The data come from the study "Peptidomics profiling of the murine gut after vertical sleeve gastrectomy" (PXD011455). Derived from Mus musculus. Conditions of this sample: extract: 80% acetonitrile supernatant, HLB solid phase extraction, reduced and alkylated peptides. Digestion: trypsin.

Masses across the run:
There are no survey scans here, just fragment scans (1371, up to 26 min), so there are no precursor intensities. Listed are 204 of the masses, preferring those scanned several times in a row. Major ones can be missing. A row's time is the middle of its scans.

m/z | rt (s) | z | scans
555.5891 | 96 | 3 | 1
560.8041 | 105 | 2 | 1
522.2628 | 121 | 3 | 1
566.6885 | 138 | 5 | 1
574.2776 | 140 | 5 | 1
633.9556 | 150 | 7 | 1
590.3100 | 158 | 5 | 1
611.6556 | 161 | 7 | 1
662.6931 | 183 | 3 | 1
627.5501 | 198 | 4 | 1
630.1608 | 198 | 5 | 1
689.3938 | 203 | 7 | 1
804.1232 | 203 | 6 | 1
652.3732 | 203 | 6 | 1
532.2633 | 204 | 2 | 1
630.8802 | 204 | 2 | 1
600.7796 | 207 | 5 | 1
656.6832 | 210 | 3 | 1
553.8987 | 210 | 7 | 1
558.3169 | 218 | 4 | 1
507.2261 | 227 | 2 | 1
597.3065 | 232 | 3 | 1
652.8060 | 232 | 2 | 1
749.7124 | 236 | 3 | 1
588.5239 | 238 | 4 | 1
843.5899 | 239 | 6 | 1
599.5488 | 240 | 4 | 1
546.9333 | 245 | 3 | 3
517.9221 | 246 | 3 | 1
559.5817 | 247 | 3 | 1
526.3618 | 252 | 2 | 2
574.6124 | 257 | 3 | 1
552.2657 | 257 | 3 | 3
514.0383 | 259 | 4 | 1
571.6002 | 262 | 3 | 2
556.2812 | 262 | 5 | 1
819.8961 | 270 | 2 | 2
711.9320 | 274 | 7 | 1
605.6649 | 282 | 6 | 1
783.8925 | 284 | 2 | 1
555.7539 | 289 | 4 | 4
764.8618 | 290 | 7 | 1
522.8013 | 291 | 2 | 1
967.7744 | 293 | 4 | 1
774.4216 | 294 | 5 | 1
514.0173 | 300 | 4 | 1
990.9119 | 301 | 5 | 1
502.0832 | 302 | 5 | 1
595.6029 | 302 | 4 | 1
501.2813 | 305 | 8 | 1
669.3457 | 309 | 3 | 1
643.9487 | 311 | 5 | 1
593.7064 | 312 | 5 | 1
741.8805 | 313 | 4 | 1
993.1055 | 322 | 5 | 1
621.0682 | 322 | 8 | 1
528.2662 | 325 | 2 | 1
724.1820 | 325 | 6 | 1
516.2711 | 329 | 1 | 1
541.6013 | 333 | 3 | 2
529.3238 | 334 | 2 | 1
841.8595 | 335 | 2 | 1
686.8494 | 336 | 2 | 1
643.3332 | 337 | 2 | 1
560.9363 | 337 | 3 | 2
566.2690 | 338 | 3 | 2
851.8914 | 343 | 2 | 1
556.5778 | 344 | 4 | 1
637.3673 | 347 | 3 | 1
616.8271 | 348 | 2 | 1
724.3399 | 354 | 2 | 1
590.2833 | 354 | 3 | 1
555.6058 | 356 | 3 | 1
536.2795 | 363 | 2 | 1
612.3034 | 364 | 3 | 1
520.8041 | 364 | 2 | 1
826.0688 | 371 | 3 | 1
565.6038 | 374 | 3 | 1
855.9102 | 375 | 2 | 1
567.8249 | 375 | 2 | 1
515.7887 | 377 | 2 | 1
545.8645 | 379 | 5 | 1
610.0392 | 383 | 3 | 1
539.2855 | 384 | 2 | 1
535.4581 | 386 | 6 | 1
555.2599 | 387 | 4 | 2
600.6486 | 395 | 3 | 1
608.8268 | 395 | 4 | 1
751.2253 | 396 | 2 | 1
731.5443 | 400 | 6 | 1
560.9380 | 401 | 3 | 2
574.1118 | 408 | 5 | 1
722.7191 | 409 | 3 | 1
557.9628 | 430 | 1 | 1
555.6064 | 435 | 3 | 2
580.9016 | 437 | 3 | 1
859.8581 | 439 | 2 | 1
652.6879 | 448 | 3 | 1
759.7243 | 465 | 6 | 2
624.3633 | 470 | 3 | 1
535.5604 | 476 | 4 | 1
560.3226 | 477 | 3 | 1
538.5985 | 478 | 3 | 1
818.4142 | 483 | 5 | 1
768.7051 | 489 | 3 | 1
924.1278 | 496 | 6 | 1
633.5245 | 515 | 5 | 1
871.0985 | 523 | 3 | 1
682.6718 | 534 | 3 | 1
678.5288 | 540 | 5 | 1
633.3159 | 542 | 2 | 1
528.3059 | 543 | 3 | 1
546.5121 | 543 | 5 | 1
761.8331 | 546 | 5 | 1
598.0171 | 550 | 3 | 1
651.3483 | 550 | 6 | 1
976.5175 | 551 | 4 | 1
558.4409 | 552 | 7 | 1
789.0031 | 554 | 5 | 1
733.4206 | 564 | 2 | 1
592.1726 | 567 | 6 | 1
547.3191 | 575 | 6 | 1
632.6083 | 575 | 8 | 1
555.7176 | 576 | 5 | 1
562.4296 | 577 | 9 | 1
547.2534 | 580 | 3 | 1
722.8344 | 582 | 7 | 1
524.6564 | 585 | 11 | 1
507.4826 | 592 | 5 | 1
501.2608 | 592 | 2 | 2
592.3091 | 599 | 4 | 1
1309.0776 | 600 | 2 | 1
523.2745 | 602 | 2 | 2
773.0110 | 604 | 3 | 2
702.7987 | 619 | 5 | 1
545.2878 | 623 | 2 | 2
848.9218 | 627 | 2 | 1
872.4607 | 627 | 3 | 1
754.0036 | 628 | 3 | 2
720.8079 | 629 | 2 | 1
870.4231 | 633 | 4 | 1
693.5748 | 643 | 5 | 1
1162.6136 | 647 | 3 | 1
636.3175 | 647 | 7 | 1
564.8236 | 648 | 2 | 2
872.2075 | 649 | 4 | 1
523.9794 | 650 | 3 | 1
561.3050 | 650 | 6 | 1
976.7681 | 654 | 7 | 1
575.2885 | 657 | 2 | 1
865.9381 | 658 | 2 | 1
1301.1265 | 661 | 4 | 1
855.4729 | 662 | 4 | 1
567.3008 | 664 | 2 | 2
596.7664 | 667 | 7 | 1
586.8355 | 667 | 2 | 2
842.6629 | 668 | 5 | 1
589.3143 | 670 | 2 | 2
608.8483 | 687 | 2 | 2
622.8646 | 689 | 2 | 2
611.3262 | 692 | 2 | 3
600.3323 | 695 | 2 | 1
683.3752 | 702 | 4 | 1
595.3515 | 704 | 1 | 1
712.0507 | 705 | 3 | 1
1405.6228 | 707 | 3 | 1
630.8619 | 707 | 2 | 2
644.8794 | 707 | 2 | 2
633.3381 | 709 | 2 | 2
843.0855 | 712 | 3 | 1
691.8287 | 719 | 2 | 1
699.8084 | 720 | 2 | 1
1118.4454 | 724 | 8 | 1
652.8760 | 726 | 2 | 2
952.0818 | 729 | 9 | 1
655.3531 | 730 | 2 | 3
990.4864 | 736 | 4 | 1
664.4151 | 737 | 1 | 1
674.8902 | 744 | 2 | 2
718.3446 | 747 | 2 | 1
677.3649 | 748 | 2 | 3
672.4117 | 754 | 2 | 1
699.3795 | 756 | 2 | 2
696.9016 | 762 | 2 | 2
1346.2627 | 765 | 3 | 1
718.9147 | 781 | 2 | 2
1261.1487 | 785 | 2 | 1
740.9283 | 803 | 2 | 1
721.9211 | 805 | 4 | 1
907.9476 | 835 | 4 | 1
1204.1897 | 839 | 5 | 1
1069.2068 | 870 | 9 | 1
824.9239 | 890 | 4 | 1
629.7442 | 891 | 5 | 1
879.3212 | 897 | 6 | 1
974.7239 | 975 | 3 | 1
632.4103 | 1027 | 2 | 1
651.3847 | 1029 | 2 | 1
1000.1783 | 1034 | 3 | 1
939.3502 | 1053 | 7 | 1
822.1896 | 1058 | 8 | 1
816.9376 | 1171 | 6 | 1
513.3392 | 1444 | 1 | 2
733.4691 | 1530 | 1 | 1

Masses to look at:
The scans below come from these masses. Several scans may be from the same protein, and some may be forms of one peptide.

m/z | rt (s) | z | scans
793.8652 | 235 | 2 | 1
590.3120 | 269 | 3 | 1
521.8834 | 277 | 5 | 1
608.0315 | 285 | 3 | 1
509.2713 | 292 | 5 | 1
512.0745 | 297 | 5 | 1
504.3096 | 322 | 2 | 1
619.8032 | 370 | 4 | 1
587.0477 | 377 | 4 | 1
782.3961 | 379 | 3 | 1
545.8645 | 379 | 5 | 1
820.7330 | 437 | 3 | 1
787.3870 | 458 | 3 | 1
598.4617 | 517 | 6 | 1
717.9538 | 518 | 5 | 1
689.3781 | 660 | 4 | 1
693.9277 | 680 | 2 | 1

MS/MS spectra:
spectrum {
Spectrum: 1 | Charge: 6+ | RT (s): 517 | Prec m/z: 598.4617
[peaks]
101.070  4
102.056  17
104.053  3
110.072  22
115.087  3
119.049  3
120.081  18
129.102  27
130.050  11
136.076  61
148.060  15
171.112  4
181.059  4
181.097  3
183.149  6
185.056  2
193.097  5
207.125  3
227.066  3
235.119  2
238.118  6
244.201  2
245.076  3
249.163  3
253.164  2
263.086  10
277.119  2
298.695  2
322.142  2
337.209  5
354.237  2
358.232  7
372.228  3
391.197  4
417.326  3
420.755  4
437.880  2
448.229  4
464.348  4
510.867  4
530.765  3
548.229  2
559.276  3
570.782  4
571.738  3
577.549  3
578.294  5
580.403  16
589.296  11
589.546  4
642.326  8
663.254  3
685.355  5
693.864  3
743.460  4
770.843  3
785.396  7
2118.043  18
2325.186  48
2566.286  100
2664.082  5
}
Proposed peptide: IRTKPFPWGDGNHTLFHNPHVNPLPTGYEDE
Est. probability: 60%
Fragment ions: 102.056 [imm(E)], 110.072 [imm(H)], 120.081 [imm(F)], 130.050 [y1-H2O], 136.076 [imm(Y)], 148.060 [y1], 207.125 [int PH-CO], 235.119 [int PH], 245.076 [y2-H2O], 253.164 [b2-NH3], 263.086 [y2], 298.695 [b5++], 372.228 [b6++], 420.755 [b7++], 448.229 [int NPHV], 685.355 [b12++], 743.460 [b6], 2566.286 [b22]

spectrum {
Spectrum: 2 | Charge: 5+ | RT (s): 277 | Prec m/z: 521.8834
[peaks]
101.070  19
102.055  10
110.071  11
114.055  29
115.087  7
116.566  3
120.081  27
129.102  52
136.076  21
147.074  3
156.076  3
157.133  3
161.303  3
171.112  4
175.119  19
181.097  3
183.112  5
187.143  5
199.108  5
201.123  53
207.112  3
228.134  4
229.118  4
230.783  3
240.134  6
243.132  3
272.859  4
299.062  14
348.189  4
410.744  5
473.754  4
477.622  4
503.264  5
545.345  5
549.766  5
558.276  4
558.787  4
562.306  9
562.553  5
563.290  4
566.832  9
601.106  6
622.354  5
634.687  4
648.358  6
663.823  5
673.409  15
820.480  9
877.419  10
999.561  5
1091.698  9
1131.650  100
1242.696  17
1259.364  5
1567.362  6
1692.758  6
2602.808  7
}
Proposed peptide: no reliable match

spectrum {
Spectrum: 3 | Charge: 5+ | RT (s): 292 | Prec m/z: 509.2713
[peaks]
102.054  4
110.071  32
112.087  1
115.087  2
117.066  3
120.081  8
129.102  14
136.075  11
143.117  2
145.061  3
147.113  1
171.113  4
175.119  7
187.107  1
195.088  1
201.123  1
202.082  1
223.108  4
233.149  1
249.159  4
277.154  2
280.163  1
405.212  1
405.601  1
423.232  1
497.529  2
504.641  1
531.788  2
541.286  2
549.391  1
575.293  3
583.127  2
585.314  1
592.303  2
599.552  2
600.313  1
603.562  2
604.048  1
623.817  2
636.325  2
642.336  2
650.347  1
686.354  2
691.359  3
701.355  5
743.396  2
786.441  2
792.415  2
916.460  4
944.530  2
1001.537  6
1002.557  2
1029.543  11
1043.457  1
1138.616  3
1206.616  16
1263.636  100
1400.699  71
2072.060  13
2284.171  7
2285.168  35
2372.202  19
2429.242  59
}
Proposed peptide: IGSGGVFRAPSIHGGSGGRGVSVSSTR
Est. probability: 98%
Fragment ions: 110.071 [imm(H)], 112.087 [imm(R-NH3)], 117.066 [int GS-CO], 120.081 [imm(F)], 143.117 [a2], 145.061 [int GS], 171.113 [b2], 175.119 [y1], 187.107 [int VS], 195.088 [int HG], 201.123 [int SI], 202.082 [int GSG], 423.232 [b9++], 531.788 [y11++], 575.293 [y12++], 600.313 [b7-H2O], 623.817 [y14-NH3++], 636.325 [y6], 642.336 [y20+++], 691.359 [y21+++], 743.396 [y23+++], 792.415 [y8], 1029.543 [b11], 1206.616 [y13], 1263.636 [y14], 1400.699 [y15], 2072.060 [y21], 2285.168 [y24], 2372.202 [y25], 2429.242 [y26]

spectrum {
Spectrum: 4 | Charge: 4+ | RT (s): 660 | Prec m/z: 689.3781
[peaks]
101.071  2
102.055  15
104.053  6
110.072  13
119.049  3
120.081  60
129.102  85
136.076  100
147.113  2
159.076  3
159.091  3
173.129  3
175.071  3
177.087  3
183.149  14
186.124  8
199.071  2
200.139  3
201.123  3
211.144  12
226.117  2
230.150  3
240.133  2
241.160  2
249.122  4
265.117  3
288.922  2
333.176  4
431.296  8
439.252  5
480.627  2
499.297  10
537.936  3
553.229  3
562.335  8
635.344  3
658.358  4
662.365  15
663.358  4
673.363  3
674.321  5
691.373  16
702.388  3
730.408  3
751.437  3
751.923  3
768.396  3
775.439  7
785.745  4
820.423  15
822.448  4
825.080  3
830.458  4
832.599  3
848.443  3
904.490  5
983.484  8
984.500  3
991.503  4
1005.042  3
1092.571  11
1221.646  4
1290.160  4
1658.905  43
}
Proposed peptide: RIQTYLESTKPIIDLYEEMGKVK
Est. probability: 99%
Fragment ions: 101.071 [imm(Q)], 102.055 [imm(E)], 104.053 [imm(M)], 129.102 [y1-H2O], 136.076 [imm(Y)], 147.113 [y1], 183.149 [int PI-CO], 186.124 [int GK], 211.144 [int PI], 230.150 [int TK], 265.117 [int TY], 431.296 [y4], 439.252 [int PIID], 499.297 [b4], 562.335 [y5], 662.365 [b5], 673.363 [y6-H2O], 691.373 [y6], 775.439 [b6], 820.423 [y7], 904.490 [b7], 983.484 [y8], 991.503 [b8], 1092.571 [b9], 1658.905 [b14]

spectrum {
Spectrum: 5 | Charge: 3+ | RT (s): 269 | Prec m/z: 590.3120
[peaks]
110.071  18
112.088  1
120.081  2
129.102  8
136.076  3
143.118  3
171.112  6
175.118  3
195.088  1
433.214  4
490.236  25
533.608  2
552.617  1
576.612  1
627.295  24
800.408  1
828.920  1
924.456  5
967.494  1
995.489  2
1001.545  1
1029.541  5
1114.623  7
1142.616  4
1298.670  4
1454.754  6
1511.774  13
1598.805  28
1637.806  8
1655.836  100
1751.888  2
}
Relative to scan 3, the neutral mass is about 773.41 Da lighter. Recurring here: scan 3's b2, b11 and y1. Moved by the same mass: scan 3's y13 to 433.214 (y5 here), y14 to 490.236 (y6 here), y15 to 627.295 (y7 here), y21 to 1298.670 (y13 here), y24 to 1511.774 (y16 here).
Proposed peptide: IGSGGVFRAPSIHGGSGGR
Est. probability: 99%
Fragment ions: 110.071 [imm(H)], 112.088 [imm(R-NH3)], 120.081 [imm(F)], 143.118 [a2], 171.112 [b2], 175.118 [y1], 195.088 [int HG], 433.214 [y5], 490.236 [y6], 533.608 [y17+++], 552.617 [y18+++], 627.295 [y7], 924.456 [y10], 995.489 [y11], 1001.545 [a11], 1029.541 [b11], 1142.616 [b12], 1298.670 [y13], 1454.754 [y15], 1511.774 [y16], 1598.805 [y17], 1637.806 [y18-H2O], 1655.836 [y18]

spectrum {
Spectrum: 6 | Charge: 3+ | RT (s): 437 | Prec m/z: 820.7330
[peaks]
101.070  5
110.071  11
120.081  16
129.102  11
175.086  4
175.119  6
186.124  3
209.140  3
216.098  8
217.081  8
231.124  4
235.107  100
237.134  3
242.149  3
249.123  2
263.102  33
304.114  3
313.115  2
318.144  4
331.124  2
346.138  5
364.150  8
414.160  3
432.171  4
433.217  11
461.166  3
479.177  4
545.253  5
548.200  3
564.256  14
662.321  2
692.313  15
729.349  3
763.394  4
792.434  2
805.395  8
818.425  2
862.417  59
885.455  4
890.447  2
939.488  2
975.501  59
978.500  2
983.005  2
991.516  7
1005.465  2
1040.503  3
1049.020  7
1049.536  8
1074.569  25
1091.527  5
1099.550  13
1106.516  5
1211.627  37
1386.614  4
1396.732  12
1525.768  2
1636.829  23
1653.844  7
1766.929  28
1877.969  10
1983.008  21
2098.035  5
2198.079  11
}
Proposed peptide: DFTDSQLQEGKHVIGLQMGSNR
Est. probability: 99%
Fragment ions: 101.070 [imm(Q)], 110.071 [imm(H)], 120.081 [imm(F)], 175.119 [y1], 186.124 [int GK], 209.140 [int HV-CO], 216.098 [int SQ], 217.081 [int TD], 235.107 [a2], 237.134 [int HV], 242.149 [int QL], 249.123 [int FT], 263.102 [b2], 304.114 [int TDS], 313.115 [int DSQ-H2O], 331.124 [int DSQ], 346.138 [b3-H2O], 364.150 [b3], 432.171 [int TDSQ], 433.217 [y4], 461.166 [b4-H2O], 479.177 [b4], 548.200 [b5-H2O], 564.256 [y5], 692.313 [y6], 763.394 [y14++], 805.395 [y7], 818.425 [y15-H2O++], 862.417 [y8], 939.488 [y17-NH3++], 975.501 [y9], 983.005 [y18-NH3++], 991.516 [y18++], 1040.503 [y19-NH3++], 1049.020 [y19++], 1074.569 [y10], 1099.550 [y20++], 1211.627 [y11], 1386.614 [b12], 1396.732 [y13], 1525.768 [y14], 1636.829 [y15-NH3], 1653.844 [y15], 1766.929 [y16], 1877.969 [y17-NH3], 2198.079 [y20]

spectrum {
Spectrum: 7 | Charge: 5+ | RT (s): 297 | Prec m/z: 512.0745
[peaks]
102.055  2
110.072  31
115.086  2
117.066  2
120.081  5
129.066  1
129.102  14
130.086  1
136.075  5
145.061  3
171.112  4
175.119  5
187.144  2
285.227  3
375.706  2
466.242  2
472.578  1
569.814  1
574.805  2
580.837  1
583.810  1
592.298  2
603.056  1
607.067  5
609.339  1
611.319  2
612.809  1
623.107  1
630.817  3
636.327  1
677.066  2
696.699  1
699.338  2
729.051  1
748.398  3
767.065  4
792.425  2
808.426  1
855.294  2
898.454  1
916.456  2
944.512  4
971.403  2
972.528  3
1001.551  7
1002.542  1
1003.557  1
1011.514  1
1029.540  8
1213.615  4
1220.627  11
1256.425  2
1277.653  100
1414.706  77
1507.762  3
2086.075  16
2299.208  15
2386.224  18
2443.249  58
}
Proposed peptide: IGSGGVFRAPSIHGGSGGR(+14.02)GVSVSSTR
Est. probability: 35%
Fragment ions: 110.072 [imm(H)], 117.066 [int GS-CO], 120.081 [imm(F)], 145.061 [int GS], 171.112 [b2], 175.119 [y1], 630.817 [y14-NH3++], 636.327 [y6], 699.338 [y15-NH3++], 729.051 [y22+++], 767.065 [y24+++], 792.425 [y8], 944.512 [y9-H2O], 1001.551 [y10-H2O], 1002.542 [y10-NH3], 1029.540 [b11], 1213.615 [y26-NH3++], 1220.627 [y13], 1277.653 [y14], 1414.706 [y15], 2086.075 [y21], 2299.208 [y24], 2386.224 [y25], 2443.249 [y26]

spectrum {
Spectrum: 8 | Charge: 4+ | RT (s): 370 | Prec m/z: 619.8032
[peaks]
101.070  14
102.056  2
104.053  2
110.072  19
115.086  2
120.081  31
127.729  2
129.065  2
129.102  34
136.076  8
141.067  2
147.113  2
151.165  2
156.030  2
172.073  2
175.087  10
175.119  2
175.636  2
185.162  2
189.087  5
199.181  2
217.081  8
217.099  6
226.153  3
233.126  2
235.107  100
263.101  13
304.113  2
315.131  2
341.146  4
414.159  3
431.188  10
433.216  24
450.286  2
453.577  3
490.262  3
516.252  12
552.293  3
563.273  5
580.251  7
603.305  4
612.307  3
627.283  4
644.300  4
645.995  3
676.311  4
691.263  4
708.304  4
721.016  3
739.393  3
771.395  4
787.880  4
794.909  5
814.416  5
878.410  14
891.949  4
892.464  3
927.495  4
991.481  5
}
Relative to scan 6, this peptide measures about 16.01 Da heavier. The peaks in common include that scan's b2, y1 and y4. Moved by the same mass, divided by the ion's charge: that scan's y5 to 580.251, y6 to 708.304, y8 to 878.410, y14++ to 771.395.
Proposed peptide: DFTDSQLQEGKHVIGLQM(+15.99)GSNR
Est. probability: 90%
Fragment ions: 101.070 [imm(Q)], 102.056 [imm(E)], 104.053 [imm(M)], 110.072 [imm(H)], 120.081 [imm(F)], 175.119 [y1], 189.087 [int TD-CO], 217.081 [int TD], 235.107 [a2], 263.101 [b2], 304.113 [int TDS], 315.131 [int QEG], 433.216 [y4], 516.252 [y5-CH4SO], 580.251 [y5], 708.304 [y6], 739.393 [y14-CH4SO++], 771.395 [y14++], 814.416 [y8-CH4SO], 878.410 [y8], 927.495 [y9-CH4SO], 991.481 [y9]

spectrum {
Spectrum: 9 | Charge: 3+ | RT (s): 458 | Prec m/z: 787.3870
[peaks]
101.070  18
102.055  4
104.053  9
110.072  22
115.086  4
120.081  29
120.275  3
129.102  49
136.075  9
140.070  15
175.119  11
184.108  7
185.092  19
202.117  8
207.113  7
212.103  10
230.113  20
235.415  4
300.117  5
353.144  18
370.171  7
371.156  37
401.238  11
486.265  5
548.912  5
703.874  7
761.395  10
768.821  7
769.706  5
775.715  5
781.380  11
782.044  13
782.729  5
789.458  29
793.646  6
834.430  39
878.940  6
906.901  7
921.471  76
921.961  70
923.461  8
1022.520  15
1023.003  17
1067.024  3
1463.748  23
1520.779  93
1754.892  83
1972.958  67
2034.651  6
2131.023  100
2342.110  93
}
Proposed peptide: QTSAMSSFGGTGGGSVRIGSGGVFR
Est. probability: 90%
Fragment ions: 101.070 [a1], 104.053 [imm(M)], 120.081 [imm(F)], 175.119 [y1], 202.117 [a2], 212.103 [b2-H2O], 230.113 [b2], 300.117 [b3-NH3], 370.171 [b4-H2O], 371.156 [b4-NH3], 703.874 [y15++], 781.380 [precursor-H2O+++], 834.430 [y18++], 921.471 [y20++], 1463.748 [y16], 1520.779 [y17], 1754.892 [y19], 1972.958 [y21], 2131.023 [y23]

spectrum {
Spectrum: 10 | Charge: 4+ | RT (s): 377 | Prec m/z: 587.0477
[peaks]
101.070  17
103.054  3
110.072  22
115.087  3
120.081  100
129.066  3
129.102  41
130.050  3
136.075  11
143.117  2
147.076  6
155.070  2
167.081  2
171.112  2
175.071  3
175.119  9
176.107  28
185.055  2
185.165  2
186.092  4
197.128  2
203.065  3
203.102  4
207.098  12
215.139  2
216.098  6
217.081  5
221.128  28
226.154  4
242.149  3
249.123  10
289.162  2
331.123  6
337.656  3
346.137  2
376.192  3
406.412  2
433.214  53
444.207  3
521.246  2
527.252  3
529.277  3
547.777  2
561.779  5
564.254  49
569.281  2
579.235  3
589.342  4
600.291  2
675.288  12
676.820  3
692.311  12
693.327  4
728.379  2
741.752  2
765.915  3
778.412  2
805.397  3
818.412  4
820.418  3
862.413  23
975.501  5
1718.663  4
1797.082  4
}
Relative to scan 6, the neutral mass is about 115.02 Da lighter. The peaks in common include scan 6's y1, y4, y5, y7, y8 and y9.
Proposed peptide: FTDSQLQEGKHVIGLQMGSNR
Est. probability: 99%
Fragment ions: 101.070 [imm(Q)], 110.072 [imm(H)], 120.081 [imm(F)], 143.117 [int IG-CO], 171.112 [int IG], 175.071 [int DS-CO], 175.119 [y1], 185.055 [int DS-H2O], 203.065 [int DS], 216.098 [int SQ], 217.081 [int TD], 221.128 [a2], 242.149 [int QL], 249.123 [b2], 289.162 [y2], 331.123 [int DSQ], 337.656 [y6-H2O++], 346.137 [b3-H2O], 376.192 [y3], 433.214 [y4], 444.207 [int DSQL], 529.277 [y10-NH3++], 564.254 [y5], 579.235 [b5], 805.397 [y7], 862.413 [y8], 975.501 [y9]

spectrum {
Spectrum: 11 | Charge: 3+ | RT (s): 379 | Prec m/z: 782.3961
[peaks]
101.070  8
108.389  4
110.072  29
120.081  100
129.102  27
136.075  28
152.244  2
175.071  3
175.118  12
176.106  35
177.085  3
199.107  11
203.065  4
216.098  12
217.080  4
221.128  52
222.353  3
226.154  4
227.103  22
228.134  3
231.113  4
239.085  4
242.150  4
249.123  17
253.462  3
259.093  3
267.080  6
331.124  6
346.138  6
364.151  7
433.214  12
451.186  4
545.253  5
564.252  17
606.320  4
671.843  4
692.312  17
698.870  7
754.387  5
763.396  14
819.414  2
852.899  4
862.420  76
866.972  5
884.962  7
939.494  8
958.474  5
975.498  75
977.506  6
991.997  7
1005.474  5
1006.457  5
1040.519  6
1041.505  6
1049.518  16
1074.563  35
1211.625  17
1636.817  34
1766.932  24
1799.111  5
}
The same neutral mass as scan 10, in a different charge state and at about the same time. The peaks in common include scan 10's b2, y1, y4, y5, y8 and y9.
Proposed peptide: FTDSQLQEGKHVIGLQMGSNR
Est. probability: 99%
Fragment ions: 101.070 [imm(Q)], 110.072 [imm(H)], 120.081 [imm(F)], 175.071 [int DS-CO], 175.118 [y1], 203.065 [int DS], 216.098 [int SQ], 217.080 [int TD], 221.128 [a2], 231.113 [b2-H2O], 242.150 [int QL], 249.123 [b2], 331.124 [int DSQ], 346.138 [b3-H2O], 364.151 [b3], 433.214 [y4], 451.186 [b4], 564.252 [y5], 606.320 [y11++], 692.312 [b6], 698.870 [y13++], 754.387 [y14-H2O++], 763.396 [y14++], 862.420 [y8], 939.494 [y17-NH3++], 958.474 [y9-NH3], 975.498 [y9], 1006.457 [b9], 1040.519 [y19-NH3++], 1074.563 [y10], 1211.625 [y11], 1636.817 [b15-NH3], 1766.932 [y16]

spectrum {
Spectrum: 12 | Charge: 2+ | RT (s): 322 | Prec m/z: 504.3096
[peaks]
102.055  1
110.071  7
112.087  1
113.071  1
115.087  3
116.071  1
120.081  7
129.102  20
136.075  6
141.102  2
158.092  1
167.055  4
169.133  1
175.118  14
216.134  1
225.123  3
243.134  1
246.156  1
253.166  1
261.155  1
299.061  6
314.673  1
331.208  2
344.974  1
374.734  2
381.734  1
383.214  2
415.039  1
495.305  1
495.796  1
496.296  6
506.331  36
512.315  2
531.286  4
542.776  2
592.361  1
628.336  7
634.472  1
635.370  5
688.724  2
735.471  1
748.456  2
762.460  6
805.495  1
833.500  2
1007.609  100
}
Proposed peptide: (+42.01)-SILRIHAR
Est. probability: 99%
Fragment ions: 102.055 [a1], 110.071 [imm(H)], 112.087 [imm(R-NH3)], 158.092 [y1-NH3], 175.118 [y1], 225.123 [b2-H2O], 243.134 [b2], 246.156 [y2], 374.734 [y6-NH3++], 381.734 [b6++], 383.214 [y3], 495.305 [precursor-H2O++], 495.796 [precursor-NH3++], 496.296 [y4], 512.315 [b4], 635.370 [y5-NH3], 748.456 [y6-NH3], 762.460 [b6], 833.500 [b7], 1007.609 [precursor]

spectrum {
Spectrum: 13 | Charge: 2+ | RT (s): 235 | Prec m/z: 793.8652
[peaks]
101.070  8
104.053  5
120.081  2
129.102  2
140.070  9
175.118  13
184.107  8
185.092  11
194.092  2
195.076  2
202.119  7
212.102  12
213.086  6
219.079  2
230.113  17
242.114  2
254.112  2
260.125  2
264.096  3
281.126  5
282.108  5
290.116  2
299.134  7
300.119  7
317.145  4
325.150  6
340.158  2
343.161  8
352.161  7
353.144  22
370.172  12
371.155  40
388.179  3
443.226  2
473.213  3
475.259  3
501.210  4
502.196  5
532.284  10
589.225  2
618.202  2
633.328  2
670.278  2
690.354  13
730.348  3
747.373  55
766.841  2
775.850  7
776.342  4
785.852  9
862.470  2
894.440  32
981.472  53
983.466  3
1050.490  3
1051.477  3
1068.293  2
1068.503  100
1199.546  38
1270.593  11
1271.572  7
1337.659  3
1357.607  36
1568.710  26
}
Compared with scan 9, this peptide measures about 773.42 Da lighter. Recurring here: that scan's b2 and y1. Moved by the same mass: that scan's y17 to 747.373 (y9 here), y19 to 981.472 (y11 here), y21 to 1199.546 (y13 here), y23 to 1357.607 (y15 here).
Proposed peptide: QTSAMSSFGGTGGGSVR
Est. probability: 99%
Fragment ions: 101.070 [a1], 104.053 [imm(M)], 120.081 [imm(F)], 175.118 [y1], 202.119 [a2], 212.102 [b2-H2O], 213.086 [b2-NH3], 219.079 [int MS], 230.113 [b2], 242.114 [int TSA-H2O], 260.125 [int TSA], 290.116 [int SAM], 299.134 [b3-H2O], 300.119 [b3-NH3], 317.145 [b3], 370.172 [b4-H2O], 371.155 [b4-NH3], 388.179 [b4], 475.259 [y5], 501.210 [b5-H2O], 502.196 [b5-NH3], 532.284 [y6], 589.225 [b6-NH3], 633.328 [y7], 690.354 [y8], 730.348 [y9-NH3], 747.373 [y9], 894.440 [y10], 981.472 [y11], 1050.490 [y12-H2O], 1051.477 [y12-NH3], 1068.503 [y12], 1199.546 [y13], 1270.593 [y14], 1357.607 [y15]

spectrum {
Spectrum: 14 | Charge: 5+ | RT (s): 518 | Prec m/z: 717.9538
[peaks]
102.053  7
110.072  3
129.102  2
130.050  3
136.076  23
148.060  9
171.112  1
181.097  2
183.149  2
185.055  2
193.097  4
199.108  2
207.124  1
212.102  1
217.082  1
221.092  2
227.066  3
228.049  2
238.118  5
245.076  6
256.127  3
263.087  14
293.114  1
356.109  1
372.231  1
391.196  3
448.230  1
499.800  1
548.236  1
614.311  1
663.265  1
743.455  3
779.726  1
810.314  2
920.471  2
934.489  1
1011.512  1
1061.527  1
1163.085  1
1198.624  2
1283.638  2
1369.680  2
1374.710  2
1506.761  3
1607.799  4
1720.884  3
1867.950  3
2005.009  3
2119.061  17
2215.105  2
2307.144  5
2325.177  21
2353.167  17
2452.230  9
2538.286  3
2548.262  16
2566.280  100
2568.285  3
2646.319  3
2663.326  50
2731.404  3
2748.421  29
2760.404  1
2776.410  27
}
Proposed peptide: IRTKPFPWGDGNHTLFHNPHVNPLPTGYEDE
Est. probability: 99%
Fragment ions: 102.053 [imm(E)], 110.072 [imm(H)], 130.050 [y1-H2O], 136.076 [imm(Y)], 148.060 [y1], 171.112 [int PT-CO], 181.097 [int PT-H2O], 193.097 [int GY-CO], 199.108 [int PT], 212.102 [int NP], 221.092 [int GY], 238.118 [int PTG-H2O], 245.076 [y2-H2O], 256.127 [int PTG], 263.087 [y2], 293.114 [int YE], 372.231 [b6++], 448.230 [int NPHV], 548.236 [int PTGYE], 743.455 [b6], 810.314 [y7], 934.489 [b16++], 1198.624 [b10], 1283.638 [b22++], 1506.761 [b13], 1607.799 [b14], 1720.884 [b15], 1867.950 [b16], 2005.009 [b17], 2119.061 [b18], 2325.177 [a20], 2353.167 [b20], 2452.230 [b21], 2538.286 [a22], 2548.262 [b22-H2O], 2566.280 [b22], 2646.319 [b23-NH3], 2663.326 [b23], 2748.421 [a24], 2776.410 [b24]

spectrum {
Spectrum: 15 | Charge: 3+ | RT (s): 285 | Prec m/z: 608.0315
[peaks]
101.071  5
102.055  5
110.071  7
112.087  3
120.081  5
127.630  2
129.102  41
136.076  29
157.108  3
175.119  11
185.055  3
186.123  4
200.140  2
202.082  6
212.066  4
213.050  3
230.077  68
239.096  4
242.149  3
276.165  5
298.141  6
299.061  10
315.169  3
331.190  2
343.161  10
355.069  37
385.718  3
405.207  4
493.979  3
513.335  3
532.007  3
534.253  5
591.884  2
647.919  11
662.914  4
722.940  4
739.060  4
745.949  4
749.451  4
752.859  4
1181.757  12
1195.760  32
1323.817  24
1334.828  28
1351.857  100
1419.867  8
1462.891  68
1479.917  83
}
Proposed peptide: DNIQGITKPAIRRLAR
Est. probability: 90%
Fragment ions: 101.071 [imm(Q)], 112.087 [imm(R-NH3)], 157.108 [y1-H2O], 175.119 [y1], 202.082 [a2], 212.066 [b2-H2O], 213.050 [b2-NH3], 230.077 [b2], 242.149 [int IQ], 315.169 [a3], 343.161 [b3], 493.979 [y13+++], 647.919 [y11++], 1181.757 [y10], 1334.828 [y12-NH3], 1351.857 [y12], 1462.891 [y13-NH3], 1479.917 [y13]

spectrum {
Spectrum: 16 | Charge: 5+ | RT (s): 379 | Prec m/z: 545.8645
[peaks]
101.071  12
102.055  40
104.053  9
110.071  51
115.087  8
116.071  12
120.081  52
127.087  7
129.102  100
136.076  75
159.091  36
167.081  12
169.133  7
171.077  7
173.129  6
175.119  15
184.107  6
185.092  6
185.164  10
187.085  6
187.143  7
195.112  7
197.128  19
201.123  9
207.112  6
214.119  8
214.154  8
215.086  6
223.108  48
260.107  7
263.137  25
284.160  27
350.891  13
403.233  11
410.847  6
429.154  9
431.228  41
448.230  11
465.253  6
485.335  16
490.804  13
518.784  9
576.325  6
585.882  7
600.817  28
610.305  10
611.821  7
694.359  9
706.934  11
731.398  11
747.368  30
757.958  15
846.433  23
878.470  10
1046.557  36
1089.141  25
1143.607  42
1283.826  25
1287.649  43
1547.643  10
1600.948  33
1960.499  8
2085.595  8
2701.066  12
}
Proposed peptide: no confident match

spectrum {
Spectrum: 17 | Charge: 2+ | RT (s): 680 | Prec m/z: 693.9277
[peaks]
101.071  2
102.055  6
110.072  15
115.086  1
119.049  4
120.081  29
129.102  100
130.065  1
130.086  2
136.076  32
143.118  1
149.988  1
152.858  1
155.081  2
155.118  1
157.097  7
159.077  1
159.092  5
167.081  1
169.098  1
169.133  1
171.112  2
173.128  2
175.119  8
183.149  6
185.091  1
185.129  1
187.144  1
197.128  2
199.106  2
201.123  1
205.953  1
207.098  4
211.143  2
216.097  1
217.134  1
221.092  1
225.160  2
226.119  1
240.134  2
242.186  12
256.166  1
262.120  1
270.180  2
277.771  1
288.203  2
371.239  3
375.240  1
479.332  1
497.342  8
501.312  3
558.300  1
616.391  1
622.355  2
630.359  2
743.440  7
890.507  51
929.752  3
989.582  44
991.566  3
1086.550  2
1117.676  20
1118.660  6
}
Proposed peptide: GVLKVFLENVIR
Est. probability: 99%
Fragment ions: 102.055 [imm(E)], 120.081 [imm(F)], 129.102 [a2], 157.097 [b2], 175.119 [y1], 242.186 [a3], 270.180 [b3], 288.203 [y2], 375.240 [int KVF], 479.332 [b5-H2O], 497.342 [b5], 501.312 [y4], 630.359 [y5], 743.440 [y6], 890.507 [y7], 989.582 [y8], 1117.676 [y9]

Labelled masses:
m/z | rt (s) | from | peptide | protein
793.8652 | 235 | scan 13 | QTSAMSSFGGTGGGSVR | Krt19 (or a close relative)
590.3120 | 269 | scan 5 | IGSGGVFRAPSIHGGSGGR | Krt19 (or a close relative)
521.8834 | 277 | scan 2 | unlabelled | -
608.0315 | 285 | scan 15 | DNIQGITKPAIRRLAR | H4c1
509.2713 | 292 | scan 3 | IGSGGVFRAPSIHGGSGGRGVSVSSTR | Krt19 (or a close relative)
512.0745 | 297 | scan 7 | IGSGGVFRAPSIHGGSGGR(+14.02)GVSVSSTR (only a guess) | Krt19 (or a close relative), if the peptide is right
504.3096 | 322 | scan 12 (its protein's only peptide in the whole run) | (+42.01)-SILRIHAR | Eno1 (rests on one peptide)
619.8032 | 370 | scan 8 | DFTDSQLQEGKHVIGLQM(+15.99)GSNR | Tagln
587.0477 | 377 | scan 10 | FTDSQLQEGKHVIGLQMGSNR | Tagln
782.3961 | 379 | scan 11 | FTDSQLQEGKHVIGLQMGSNR | Tagln
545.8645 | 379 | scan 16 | unlabelled | -
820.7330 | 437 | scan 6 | DFTDSQLQEGKHVIGLQMGSNR | Tagln
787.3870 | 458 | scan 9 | QTSAMSSFGGTGGGSVRIGSGGVFR | Krt19 (or a close relative)
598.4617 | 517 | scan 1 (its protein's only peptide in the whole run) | IRTKPFPWGDGNHTLFHNPHVNPLPTGYEDE (uncertain) | Cox6a1, if the peptide is right (rests on one peptide)
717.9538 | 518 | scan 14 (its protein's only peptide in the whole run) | IRTKPFPWGDGNHTLFHNPHVNPLPTGYEDE | Cox6a1 (rests on one peptide)
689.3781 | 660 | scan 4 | RIQTYLESTKPIIDLYEEMGKVK | Cmpk1
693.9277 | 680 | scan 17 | GVLKVFLENVIR | H4c1

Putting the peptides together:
- Scans 3, 5, 9 and 13: 4 peptides of Keratin, type I cytoskeletal 19 (Krt19, P19001). These scans cover residues 8-51 of its 403 residues. Scan 7 may belong here too.
- Scans 6, 8, 10 and 11: 2 peptides of Transgelin (Tagln, P37804). These scans cover residues 162-183 of its 201 residues.
- Scans 15 and 17: 2 peptides of Histone H4 (H4c1, P62806). These scans cover residues 25-40 and 57-68 of its 103 residues.